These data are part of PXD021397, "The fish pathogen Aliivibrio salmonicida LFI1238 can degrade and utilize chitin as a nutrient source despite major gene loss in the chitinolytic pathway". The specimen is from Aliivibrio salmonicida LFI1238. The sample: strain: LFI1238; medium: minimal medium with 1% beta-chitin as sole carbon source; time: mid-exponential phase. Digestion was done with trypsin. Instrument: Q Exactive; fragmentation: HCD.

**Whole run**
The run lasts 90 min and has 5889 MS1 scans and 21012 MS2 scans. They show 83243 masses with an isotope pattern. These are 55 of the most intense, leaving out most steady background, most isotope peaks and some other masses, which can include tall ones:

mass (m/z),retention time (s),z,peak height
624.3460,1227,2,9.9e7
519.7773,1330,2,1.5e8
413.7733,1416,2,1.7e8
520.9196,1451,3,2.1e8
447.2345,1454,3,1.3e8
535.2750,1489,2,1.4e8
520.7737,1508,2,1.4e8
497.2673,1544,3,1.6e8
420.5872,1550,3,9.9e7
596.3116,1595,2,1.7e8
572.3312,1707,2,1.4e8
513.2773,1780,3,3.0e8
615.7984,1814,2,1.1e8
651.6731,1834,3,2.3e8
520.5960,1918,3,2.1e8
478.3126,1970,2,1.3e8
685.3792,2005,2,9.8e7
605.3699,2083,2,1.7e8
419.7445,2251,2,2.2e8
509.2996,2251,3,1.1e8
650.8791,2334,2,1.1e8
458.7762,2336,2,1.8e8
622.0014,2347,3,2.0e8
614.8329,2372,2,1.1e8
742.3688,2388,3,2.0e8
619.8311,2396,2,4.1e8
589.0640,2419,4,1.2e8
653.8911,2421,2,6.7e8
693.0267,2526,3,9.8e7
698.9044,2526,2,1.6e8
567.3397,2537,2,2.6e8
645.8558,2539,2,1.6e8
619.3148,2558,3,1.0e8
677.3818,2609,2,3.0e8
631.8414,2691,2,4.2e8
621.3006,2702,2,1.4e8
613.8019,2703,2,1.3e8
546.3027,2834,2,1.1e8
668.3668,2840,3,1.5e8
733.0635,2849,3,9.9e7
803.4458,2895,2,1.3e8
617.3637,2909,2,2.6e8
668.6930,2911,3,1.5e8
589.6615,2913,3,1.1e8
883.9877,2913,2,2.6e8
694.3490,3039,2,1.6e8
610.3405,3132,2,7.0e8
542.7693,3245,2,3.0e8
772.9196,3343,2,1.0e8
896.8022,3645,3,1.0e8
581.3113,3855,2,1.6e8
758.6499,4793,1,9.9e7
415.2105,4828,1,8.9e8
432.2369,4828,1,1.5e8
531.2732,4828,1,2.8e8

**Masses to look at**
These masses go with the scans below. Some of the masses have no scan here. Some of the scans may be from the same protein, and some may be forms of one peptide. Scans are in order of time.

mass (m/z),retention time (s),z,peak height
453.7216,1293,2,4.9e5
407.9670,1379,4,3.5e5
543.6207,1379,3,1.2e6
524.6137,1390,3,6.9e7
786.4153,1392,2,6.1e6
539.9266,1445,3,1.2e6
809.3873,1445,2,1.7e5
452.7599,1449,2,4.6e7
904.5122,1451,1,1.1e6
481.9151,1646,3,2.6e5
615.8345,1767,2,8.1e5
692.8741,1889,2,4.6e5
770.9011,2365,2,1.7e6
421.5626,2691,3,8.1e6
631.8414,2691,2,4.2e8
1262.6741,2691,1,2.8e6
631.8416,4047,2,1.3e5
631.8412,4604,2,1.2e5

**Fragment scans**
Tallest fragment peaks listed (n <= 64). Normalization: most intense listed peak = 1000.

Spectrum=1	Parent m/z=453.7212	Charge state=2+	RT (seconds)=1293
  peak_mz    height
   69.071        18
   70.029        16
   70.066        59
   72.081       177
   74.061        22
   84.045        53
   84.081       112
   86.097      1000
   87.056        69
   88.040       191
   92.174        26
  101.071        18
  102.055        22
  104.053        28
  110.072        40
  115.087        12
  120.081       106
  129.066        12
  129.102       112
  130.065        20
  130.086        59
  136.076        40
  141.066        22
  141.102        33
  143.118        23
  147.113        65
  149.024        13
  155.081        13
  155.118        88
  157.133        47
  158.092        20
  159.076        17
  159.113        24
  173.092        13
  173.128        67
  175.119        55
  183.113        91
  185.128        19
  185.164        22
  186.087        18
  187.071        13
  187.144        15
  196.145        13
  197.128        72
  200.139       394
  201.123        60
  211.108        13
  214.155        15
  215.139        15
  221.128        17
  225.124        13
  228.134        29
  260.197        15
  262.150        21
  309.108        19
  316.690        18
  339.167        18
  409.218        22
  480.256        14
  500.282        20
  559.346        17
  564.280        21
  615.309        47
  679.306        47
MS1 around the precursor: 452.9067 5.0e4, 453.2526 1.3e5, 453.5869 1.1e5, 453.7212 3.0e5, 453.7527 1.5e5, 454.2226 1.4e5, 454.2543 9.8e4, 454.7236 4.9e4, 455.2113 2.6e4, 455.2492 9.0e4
Fragment assignments: y1 +R = 175.119 | y4 +EM(ox)L = 564.280 | y5 +D = 679.306 | b2 +NI = 228.134 | y1-NH3 = 158.092 | y4-CH4SO = 500.282 | y5-CH4SO = 615.309 | b2-NH3 = 211.108 | a1 = 87.056 | a2 = 200.139 | imm E-H2O = 84.045 | imm L/I = 86.097 | imm D = 88.040 | imm E = 102.055 | imm M = 104.053
Best candidate: NIDEM(ox)LR - highly likely
Source protein: Thioredoxin peroxidase (VSAL_I2441, B6EK71)

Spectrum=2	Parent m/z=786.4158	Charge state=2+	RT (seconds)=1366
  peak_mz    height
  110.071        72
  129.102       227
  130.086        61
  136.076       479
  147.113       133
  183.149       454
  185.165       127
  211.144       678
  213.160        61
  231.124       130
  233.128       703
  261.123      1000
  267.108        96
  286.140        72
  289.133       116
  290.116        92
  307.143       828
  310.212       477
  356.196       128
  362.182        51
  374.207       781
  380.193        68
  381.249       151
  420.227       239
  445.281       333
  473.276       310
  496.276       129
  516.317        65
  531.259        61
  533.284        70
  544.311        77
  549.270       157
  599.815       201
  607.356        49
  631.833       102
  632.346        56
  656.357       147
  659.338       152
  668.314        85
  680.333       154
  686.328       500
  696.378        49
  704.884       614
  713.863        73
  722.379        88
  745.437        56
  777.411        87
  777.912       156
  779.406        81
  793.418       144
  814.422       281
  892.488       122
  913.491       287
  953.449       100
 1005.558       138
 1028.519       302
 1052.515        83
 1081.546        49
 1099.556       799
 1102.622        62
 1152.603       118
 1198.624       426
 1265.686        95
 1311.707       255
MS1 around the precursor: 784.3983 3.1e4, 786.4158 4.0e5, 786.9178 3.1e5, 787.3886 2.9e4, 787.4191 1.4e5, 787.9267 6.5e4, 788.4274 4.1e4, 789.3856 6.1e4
Fragment assignments: y1 +K = 147.113 | y2 +C(cam) = 307.143 | y3 +I = 420.227 | y4 +E = 549.270 | y5 +H = 686.328 | y6 +K = 814.422 | y7 +V = 913.491 | y8 +D = 1028.519 | y9 +A = 1099.556 | y10 +V = 1198.624 | y10^2 = 599.815 | y11 +L = 1311.707 | y11^2 = 656.357 | y12^2 +P = 704.884 | b2 +YP = 261.123 | b3 +L = 374.207 | b4 +V = 473.276 | b5 +A = 544.311 | b6 +D = 659.338 | b10 = 1152.603 | b11 +I = 1265.686 | y1-H2O = 129.102 | y1-NH3 = 130.086 | y2-H2O = 289.133 | y2-NH3 = 290.116 | y4-H2O = 531.259 | y5-H2O = 668.314 | y9-H2O = 1081.546 | b3-H2O = 356.196 | b9-H2O = 1005.558 | a2 = 233.128 | a4 = 445.281 | a5 = 516.317 | precursor-H2O^2 = 777.411 | int PL-CO = 183.149 | int LV-CO = 185.165 | int PL = 211.144 | int LV = 213.160 | int HE = 267.108 | int VAD = 286.140 | int PLV = 310.212 | int HEI-H2O = 362.182 | int HEI = 380.193 | int PLVA = 381.249 | int PLVAD = 496.276 | imm H = 110.071 | imm Y = 136.076 | precursor-H2O^2 iso1 = 777.912
Best candidate: YPLVADVKHEIC(cam)K - almost certain
Source protein: Thioredoxin peroxidase (VSAL_I2441, B6EK71)

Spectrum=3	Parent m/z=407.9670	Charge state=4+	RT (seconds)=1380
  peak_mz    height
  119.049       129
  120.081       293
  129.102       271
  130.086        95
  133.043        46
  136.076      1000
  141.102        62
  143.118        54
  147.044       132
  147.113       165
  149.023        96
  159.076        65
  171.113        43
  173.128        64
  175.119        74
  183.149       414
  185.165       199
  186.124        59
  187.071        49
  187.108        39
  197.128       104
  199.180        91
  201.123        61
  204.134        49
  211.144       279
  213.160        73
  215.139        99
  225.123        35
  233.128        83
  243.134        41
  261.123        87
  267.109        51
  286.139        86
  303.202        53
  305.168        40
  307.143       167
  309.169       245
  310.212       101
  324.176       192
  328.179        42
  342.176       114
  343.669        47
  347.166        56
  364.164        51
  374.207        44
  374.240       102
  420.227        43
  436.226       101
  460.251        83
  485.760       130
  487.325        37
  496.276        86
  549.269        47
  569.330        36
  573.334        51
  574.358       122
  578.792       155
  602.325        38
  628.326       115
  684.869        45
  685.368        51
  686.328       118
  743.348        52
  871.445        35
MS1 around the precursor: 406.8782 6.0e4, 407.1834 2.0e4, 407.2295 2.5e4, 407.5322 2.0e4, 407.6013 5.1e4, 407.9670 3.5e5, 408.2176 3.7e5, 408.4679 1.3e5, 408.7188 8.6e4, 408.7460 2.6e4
Relative to scan 2, the neutral mass is about 57.02 Da heavier. Shared peaks include scan 2's b2, b3, y1, y2, y3, y4 and y5. Moved by the same mass, divided by the ion's charge: scan 2's y6 to 871.445, y10^2 to 628.326, y11^2 to 684.869.
Fragment assignments: y1 +K = 147.113 | y2 +C(cam) = 307.143 | y3 +I = 420.227 | y4 +E = 549.269 | y5 +H = 686.328 | y5^2 = 343.669 | y6 +K(cam) = 871.445 | y6^2 = 436.226 | y7^2 +V = 485.760 | y7^3 = 324.176 | y9^2 +AD = 578.792 | y10^2 +V = 628.326 | y11^2 +L = 684.869 | b2 +YP = 261.123 | b3 +L = 374.207 | y1-H2O = 129.102 | y1-NH3 = 130.086 | a2 = 233.128 | int VAD = 286.139 | int PLV = 310.212 | int PLVAD = 496.276 | imm C(cam) = 133.043 | imm Y = 136.076 | y11^2 iso1 = 685.368
Best candidate: YPLVADVK(cam)HEIC(cam)K - more likely than not
Source protein: Thioredoxin peroxidase (VSAL_I2441, B6EK71), if the peptide is right

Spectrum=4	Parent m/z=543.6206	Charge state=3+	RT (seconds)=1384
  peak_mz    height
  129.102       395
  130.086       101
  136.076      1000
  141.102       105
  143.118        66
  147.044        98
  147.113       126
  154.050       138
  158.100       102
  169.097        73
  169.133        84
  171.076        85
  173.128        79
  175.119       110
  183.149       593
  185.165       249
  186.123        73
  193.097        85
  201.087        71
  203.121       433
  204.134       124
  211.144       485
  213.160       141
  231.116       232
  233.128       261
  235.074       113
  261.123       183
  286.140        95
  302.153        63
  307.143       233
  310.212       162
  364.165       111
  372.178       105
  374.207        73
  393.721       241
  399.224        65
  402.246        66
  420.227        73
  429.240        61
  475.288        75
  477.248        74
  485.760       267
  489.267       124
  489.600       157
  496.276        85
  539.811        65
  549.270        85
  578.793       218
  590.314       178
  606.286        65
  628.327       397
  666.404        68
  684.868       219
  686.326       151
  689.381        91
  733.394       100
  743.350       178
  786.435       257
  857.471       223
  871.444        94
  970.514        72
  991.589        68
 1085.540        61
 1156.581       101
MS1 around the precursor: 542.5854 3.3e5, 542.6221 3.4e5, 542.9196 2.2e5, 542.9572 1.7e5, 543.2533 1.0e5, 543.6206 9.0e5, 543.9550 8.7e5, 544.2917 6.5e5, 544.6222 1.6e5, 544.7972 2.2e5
Compared with scan 2, the neutral mass is about 57.02 Da heavier. Recurring here: that scan's b2, b3, y1, y2, y3 and y4. Moved by the same mass: that scan's y5 to 743.350, y6 to 871.444, y7 to 970.514, y8 to 1085.540, y9 to 1156.581.
Fragment assignments: y1 +K = 147.113 | y2 +C(cam) = 307.143 | y3 +I = 420.227 | y4 +E = 549.270 | y5 +H(cam) = 743.350 | y5^2 = 372.178 | y6 +K = 871.444 | y7 +V = 970.514 | y7^2 = 485.760 | y8 +D = 1085.540 | y9 +A = 1156.581 | y9^2 = 578.793 | y10^2 +V = 628.327 | y11^2 +L = 684.868 | y12^2 +P = 733.394 | y12^3 = 489.267 | b2 +YP = 261.123 | b3 +L = 374.207 | y1-H2O = 129.102 | y1-NH3 = 130.086 | y7-NH3^2 = 477.248 | a2 = 233.128 | int VAD = 286.140 | int PLV = 310.212 | int LVAD = 399.224 | int PLVAD = 496.276 | imm Y = 136.076 | y12^3 iso1 = 489.600
Best candidate: YPLVADVKH(cam)EIC(cam)K - about even / YPLVADVK(cam)HEIC(cam)K - less likely / YPLVADVKHE(cam)IC(cam)K - less likely
Source protein: Thioredoxin peroxidase (VSAL_I2441, B6EK71), if the peptide is right

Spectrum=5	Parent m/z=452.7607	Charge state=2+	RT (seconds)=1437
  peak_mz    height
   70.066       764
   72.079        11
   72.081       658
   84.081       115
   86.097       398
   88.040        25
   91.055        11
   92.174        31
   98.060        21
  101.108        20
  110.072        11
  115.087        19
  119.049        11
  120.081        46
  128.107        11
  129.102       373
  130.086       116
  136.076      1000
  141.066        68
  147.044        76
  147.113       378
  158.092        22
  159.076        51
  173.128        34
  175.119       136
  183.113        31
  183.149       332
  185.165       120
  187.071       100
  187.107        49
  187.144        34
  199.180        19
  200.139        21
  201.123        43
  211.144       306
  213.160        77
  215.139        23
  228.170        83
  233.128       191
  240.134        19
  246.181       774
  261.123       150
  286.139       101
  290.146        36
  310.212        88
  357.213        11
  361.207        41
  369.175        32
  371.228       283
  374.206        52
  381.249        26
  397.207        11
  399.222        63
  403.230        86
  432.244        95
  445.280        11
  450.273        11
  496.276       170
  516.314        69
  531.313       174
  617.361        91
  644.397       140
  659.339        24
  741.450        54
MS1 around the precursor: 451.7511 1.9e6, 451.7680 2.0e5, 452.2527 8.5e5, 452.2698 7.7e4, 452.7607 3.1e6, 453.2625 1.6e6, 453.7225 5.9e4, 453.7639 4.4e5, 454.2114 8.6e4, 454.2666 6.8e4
Relative to scan 2, this peptide measures about 667.31 Da lighter. The peaks in common include that scan's b2, b3, b6 and y1. Shifted by that mass: scan 2's y7 to 246.181 (y2 here), y8 to 361.207 (y3 here), y9 to 432.244 (y4 here), y10 to 531.313 (y5 here), y11 to 644.397 (y6 here).
Fragment assignments: y1 +K = 147.113 | y2 +V = 246.181 | y3 +D = 361.207 | y4 +A = 432.244 | y5 +V = 531.313 | y6 +L = 644.397 | y7 +P = 741.450 | y7^2 = 371.228 | b2 +YP = 261.123 | b3 +L = 374.206 | b6 +VAD = 659.339 | y1-H2O = 129.102 | y1-NH3 = 130.086 | y2-H2O = 228.170 | a2 = 233.128 | int PL-CO = 183.149 | int LV-CO = 185.165 | int PL = 211.144 | int LV = 213.160 | int PLV = 310.212 | int PLVA = 381.249 | int LVAD = 399.222 | int PLVAD = 496.276 | imm P = 70.066 | imm V = 72.081 | imm K-NH3 = 84.081 | imm L/I = 86.097 | imm D = 88.040 | imm K = 101.108 | imm Y = 136.076
Best candidate: YPLVADVK - almost certain
Source protein: Thioredoxin peroxidase (VSAL_I2441, B6EK71)
Apparently also in the isolation window: ADVTILDR, charge 2, m/z 451.75; its peaks: y1 = 175.119 | b2 = 187.071 | b3 = 286.139 | y2 = 290.146 | y3 = 403.230 | y4 = 516.314 | y5 = 617.361

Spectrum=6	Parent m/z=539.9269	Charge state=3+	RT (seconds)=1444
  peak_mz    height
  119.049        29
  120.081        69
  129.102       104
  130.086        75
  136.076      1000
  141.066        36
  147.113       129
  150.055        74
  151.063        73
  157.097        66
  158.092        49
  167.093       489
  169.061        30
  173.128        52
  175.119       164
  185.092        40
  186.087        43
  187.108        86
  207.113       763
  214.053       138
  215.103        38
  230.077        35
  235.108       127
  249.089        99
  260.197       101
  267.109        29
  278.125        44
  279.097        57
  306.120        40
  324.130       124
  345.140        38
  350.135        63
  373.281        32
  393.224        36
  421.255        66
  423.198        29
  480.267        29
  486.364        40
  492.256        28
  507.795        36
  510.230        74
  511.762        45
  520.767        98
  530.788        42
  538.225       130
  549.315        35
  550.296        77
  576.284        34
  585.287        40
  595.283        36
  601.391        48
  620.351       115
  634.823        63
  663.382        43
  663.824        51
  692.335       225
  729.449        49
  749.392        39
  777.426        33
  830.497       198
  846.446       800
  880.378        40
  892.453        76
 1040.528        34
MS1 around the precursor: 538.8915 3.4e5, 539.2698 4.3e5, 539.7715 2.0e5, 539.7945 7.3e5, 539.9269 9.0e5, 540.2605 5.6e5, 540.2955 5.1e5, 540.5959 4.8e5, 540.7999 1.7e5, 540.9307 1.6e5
Fragment assignments: y1 +R = 175.119 | y3 +AF = 393.224 | y5 +GV = 549.315 | y6 +A = 620.351 | y7 +E = 749.392 | y8 +P = 846.446 | y9 +H(cam) = 1040.528 | y9^2 = 520.767 | y10^2 +E = 585.287 | y11^2 +V = 634.823 | y12^2 +D = 692.335 | b2 +AY = 235.108 | b3 +D = 350.135 | y1-NH3 = 158.092 | y9-H2O^2 = 511.762 | y10-H2O^2 = 576.284 | a2 = 207.113 | int GV-CO = 129.102 | int GV = 157.097 | int DV-CO = 187.108 | int DV = 215.103 | int YD = 279.097 | int EH(cam)-H2O = 306.120 | int EH(cam) = 324.130 | int VEH(cam) = 423.198 | int DVEH(cam) = 538.225 | imm F = 120.081 | imm Y = 136.076
Best candidate: AYDVEH(cam)PEAGVAFR - highly likely
Source protein: Thioredoxin peroxidase (VSAL_I2441, B6EK71)

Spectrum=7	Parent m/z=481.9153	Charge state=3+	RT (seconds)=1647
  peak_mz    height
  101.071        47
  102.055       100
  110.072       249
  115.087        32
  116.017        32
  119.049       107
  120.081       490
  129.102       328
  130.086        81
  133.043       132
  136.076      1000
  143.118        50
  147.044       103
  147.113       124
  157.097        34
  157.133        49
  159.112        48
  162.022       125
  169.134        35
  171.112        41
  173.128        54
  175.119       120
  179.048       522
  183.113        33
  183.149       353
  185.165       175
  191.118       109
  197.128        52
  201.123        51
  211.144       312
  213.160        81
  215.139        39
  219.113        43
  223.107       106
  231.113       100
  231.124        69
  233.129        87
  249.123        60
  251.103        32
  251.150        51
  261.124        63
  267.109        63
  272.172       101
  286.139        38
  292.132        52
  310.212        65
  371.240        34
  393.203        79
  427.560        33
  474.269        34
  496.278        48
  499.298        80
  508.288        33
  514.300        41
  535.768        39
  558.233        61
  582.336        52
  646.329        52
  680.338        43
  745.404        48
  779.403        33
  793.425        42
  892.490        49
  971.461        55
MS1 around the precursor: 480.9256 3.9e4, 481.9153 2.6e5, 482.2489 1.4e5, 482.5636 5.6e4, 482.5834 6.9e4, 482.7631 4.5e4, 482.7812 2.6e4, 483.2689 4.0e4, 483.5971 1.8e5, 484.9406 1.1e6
Against scan 2, the neutral mass is about 128.09 Da lighter. The peaks in common include that scan's b2. Moved by the same mass, divided by the ion's charge: scan 2's y2 to 179.048 (y1 here), y3 to 292.132 (y2 here), y5 to 558.233 (y4 here), y9 to 971.461 (y8 here), y10^2 to 535.768 (y9^2 here).
Fragment assignments: y1 +C(cam) = 179.048 | y2 +I = 292.132 | y4 +HE = 558.233 | y6^2 +VK = 393.203 | y8 +AD = 971.461 | y9^2 +V = 535.768 | y11^3 +PL = 427.560 | b2 +YP = 261.124 | a2 = 233.129 | int VAD = 286.139 | int PLV = 310.212 | int PLVAD = 496.278 | int KHEI = 508.288 | imm E = 102.055 | imm H = 110.072 | imm C(cam) = 133.043 | imm Y = 136.076
Best candidate: YPLVADVKHEIC(cam) - almost certain
Source protein: Thioredoxin peroxidase (VSAL_I2441, B6EK71)

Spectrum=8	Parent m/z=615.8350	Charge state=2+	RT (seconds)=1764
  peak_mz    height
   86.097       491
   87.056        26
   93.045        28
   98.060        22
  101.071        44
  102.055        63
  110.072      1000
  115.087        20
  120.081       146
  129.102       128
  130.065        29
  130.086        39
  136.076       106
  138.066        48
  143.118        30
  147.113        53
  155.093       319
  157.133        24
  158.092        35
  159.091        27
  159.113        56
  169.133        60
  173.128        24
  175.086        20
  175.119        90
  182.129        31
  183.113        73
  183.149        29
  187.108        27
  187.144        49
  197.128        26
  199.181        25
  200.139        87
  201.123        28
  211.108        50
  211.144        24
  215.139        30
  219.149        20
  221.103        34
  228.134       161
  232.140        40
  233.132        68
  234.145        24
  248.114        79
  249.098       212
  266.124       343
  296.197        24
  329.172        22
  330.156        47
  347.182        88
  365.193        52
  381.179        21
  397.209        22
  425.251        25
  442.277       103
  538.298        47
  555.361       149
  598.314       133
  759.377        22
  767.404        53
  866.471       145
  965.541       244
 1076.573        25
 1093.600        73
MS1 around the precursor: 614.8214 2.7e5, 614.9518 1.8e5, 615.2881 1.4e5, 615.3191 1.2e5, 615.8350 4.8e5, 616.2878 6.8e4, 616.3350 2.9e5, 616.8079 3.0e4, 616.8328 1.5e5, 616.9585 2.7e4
Fragment assignments: y1 +R = 175.119 | y2 +G = 232.140 | y4 +PL = 442.277 | y5 +L = 555.361 | y7 +N(-nh3)D = 767.404 | y8 +V = 866.471 | y9 +V = 965.541 | y10 +Q = 1093.600 | b2 +HQ = 266.124 | b3 +V = 365.193 | y1-NH3 = 158.092 | y4-NH3 = 425.251 | y10-NH3 = 1076.573 | y10-H2O^2 = 538.298 | b2-H2O = 248.114 | b2-NH3 = 249.098 | b3-H2O = 347.182 | int LP-CO = 183.149 | int QV-CO = 200.139 | int LP = 211.144 | int QV = 228.134 | imm L/I = 86.097 | imm Q = 101.071 | imm H = 110.072
Best candidate: HQVVN(-nh3)DLPLGR - more likely than not
Source protein: Thioredoxin peroxidase (VSAL_I2441, B6EK71), if the peptide is right

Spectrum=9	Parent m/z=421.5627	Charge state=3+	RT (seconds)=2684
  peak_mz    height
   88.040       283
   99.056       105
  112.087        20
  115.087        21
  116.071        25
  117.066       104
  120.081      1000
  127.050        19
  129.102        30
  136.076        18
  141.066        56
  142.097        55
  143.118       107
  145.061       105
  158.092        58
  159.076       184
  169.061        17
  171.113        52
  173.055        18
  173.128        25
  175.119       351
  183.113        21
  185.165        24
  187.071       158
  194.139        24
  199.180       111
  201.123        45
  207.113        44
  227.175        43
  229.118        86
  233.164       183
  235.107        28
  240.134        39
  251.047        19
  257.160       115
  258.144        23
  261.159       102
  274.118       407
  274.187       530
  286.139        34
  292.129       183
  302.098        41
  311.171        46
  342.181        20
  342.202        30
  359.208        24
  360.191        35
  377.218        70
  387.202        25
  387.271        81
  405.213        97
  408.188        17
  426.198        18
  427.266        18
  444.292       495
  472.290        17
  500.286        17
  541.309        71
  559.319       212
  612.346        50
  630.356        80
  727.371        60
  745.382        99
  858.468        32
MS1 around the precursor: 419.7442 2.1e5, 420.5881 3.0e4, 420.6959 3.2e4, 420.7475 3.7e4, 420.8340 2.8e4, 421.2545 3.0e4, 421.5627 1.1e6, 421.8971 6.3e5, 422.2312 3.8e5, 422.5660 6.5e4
Fragment assignments: y1 +R = 175.119 | y2 +V = 274.187 | y3 +L = 387.271 | y3^2 = 194.139 | y4 +G = 444.292 | y5 +D = 559.319 | y6 +A = 630.356 | y7 +D = 745.382 | y8 +I = 858.468 | b2 +GS = 145.061 | b3 +F = 292.129 | b4 +L = 405.213 | y1-NH3 = 158.092 | y2-NH3 = 257.160 | y4-NH3 = 427.266 | y5-H2O = 541.309 | y6-H2O = 612.346 | y7-H2O = 727.371 | b2-H2O = 127.050 | b3-H2O = 274.118 | b4-H2O = 387.202 | b5-H2O = 500.286 | a2 = 117.066 | a4 = 377.218 | int GL-CO = 143.118 | int DA-CO = 159.076 | int GL = 171.113 | int DG = 173.055 | int DA = 187.071 | int LI-CO = 199.180 | int ID-CO = 201.123 | int SF-CO = 207.113 | int LI = 227.175 | int ID = 229.118 | int FL-CO = 233.164 | int SF = 235.107 | int FL = 261.159 | int DGL = 286.139 | int DAD = 302.098 | int LID = 342.202 | imm D = 88.040 | imm R-NH3 = 112.087 | imm F = 120.081
Best candidate: GSFLIDADGLVR - almost certain
Source protein: Thioredoxin peroxidase (VSAL_I2441, B6EK71)

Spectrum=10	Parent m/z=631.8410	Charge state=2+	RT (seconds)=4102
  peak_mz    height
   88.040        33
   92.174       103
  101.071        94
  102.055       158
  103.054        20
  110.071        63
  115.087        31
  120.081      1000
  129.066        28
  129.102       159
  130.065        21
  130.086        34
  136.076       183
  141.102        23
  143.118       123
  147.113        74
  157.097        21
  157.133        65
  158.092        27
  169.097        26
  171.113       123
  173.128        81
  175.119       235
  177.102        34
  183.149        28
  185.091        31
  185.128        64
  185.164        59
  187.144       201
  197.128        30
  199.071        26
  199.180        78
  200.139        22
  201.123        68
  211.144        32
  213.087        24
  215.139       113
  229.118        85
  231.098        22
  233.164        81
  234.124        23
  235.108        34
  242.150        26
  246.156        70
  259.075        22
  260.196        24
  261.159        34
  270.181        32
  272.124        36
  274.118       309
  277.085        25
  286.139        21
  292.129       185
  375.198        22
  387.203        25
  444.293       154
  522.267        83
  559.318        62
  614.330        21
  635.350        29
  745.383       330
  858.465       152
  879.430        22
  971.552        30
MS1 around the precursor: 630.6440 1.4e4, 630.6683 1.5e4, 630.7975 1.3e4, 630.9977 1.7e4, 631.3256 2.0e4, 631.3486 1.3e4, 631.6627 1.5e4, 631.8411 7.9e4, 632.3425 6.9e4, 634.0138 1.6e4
The same neutral mass as scan 9, in a different charge state, but 24 min later. The peaks in common include that scan's b3, y1, y4, y5, y7 and y8.
Fragment assignments: y1 +R = 175.119 | y4 +GLV = 444.293 | y5 +D = 559.318 | y7 +DA = 745.383 | y8 +I = 858.465 | y9 +L = 971.552 | b3 +GSF = 292.129 | y1-NH3 = 158.092 | b3-H2O = 274.118 | b4-H2O = 387.203 | int GL-CO = 143.118 | int GL = 171.113 | int ID-CO = 201.123 | int ID = 229.118 | int FL-CO = 233.164 | int SF = 235.108 | int FL = 261.159 | int GLV = 270.181 | int DGL = 286.139 | imm D = 88.040 | imm F = 120.081
Best candidate: GSFLIDADGLVR - almost certain
Source protein: Thioredoxin peroxidase (VSAL_I2441, B6EK71)

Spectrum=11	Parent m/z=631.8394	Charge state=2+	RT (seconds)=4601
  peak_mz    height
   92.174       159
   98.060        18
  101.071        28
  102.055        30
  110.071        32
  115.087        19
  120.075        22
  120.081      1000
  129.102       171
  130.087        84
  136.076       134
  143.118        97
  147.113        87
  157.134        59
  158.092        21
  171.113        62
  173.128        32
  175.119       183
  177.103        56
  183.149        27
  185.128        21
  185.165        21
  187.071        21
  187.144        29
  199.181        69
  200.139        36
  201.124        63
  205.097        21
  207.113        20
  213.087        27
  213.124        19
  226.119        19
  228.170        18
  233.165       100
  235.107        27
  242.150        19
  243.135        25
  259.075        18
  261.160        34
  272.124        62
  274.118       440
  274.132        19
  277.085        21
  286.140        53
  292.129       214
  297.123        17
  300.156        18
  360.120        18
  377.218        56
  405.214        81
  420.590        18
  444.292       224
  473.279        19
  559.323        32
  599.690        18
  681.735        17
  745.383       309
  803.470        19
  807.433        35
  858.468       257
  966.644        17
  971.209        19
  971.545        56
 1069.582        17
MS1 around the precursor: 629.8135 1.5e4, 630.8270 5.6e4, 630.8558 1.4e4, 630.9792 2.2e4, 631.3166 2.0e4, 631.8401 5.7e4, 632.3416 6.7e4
The same neutral mass as scan 9, in a different charge state, but 32 min later. Recurring here: scan 9's b3, b4, y1, y4, y5, y7 and y8.
Fragment assignments: y1 +R = 175.119 | y4 +GLV = 444.292 | y5 +D = 559.323 | y7 +DA = 745.383 | y8 +I = 858.468 | y9 +L = 971.545 | b3 +GSF = 292.129 | b4 +L = 405.214 | y1-NH3 = 158.092 | b3-H2O = 274.118 | a4 = 377.218 | int GL-CO = 143.118 | int GL = 171.113 | int DA = 187.071 | int SF-CO = 207.113 | int FL-CO = 233.165 | int SF = 235.107 | int FL = 261.160 | int DGL = 286.140 | int IDA = 300.156 | imm F = 120.081
Best candidate: GSFLIDADGLVR - almost certain
Source protein: Thioredoxin peroxidase (VSAL_I2441, B6EK71)

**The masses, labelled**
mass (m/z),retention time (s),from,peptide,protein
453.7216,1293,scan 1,NIDEM(ox)LR,Thioredoxin peroxidase (B6EK71)
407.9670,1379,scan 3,YPLVADVK(cam)HEIC(cam)K (uncertain),"Thioredoxin peroxidase (B6EK71), if the peptide is right"
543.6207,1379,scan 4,YPLVADVKH(cam)EIC(cam)K (uncertain),"Thioredoxin peroxidase (B6EK71), if the peptide is right"
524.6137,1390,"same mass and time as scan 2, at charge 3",YPLVADVKHEIC(cam)K,Thioredoxin peroxidase (B6EK71)
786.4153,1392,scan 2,YPLVADVKHEIC(cam)K,Thioredoxin peroxidase (B6EK71)
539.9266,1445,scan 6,AYDVEH(cam)PEAGVAFR,Thioredoxin peroxidase (B6EK71)
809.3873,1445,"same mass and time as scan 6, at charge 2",AYDVEH(cam)PEAGVAFR,Thioredoxin peroxidase (B6EK71)
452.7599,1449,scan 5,YPLVADVK,Thioredoxin peroxidase (B6EK71)
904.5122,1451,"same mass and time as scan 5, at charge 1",YPLVADVK,Thioredoxin peroxidase (B6EK71)
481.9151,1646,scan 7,YPLVADVKHEIC(cam),Thioredoxin peroxidase (B6EK71)
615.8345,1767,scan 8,HQVVN(-nh3)DLPLGR (uncertain),"Thioredoxin peroxidase (B6EK71), if the peptide is right"
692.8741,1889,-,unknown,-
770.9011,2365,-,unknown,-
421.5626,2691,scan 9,GSFLIDADGLVR,Thioredoxin peroxidase (B6EK71)
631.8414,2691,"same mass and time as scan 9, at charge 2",GSFLIDADGLVR,Thioredoxin peroxidase (B6EK71)
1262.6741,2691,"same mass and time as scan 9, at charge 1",GSFLIDADGLVR,Thioredoxin peroxidase (B6EK71)
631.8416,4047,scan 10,GSFLIDADGLVR,Thioredoxin peroxidase (B6EK71)
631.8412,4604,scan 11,GSFLIDADGLVR,Thioredoxin peroxidase (B6EK71)

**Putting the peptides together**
- Scans 1, 2, 5, 6, 7, 9, 10 and 11: 6 peptides of Thioredoxin peroxidase (VSAL_I2441, B6EK71). These scans cover residues 100-138 and 150-156 of its 202 residues. Scans 3, 4 and 8 may belong here too.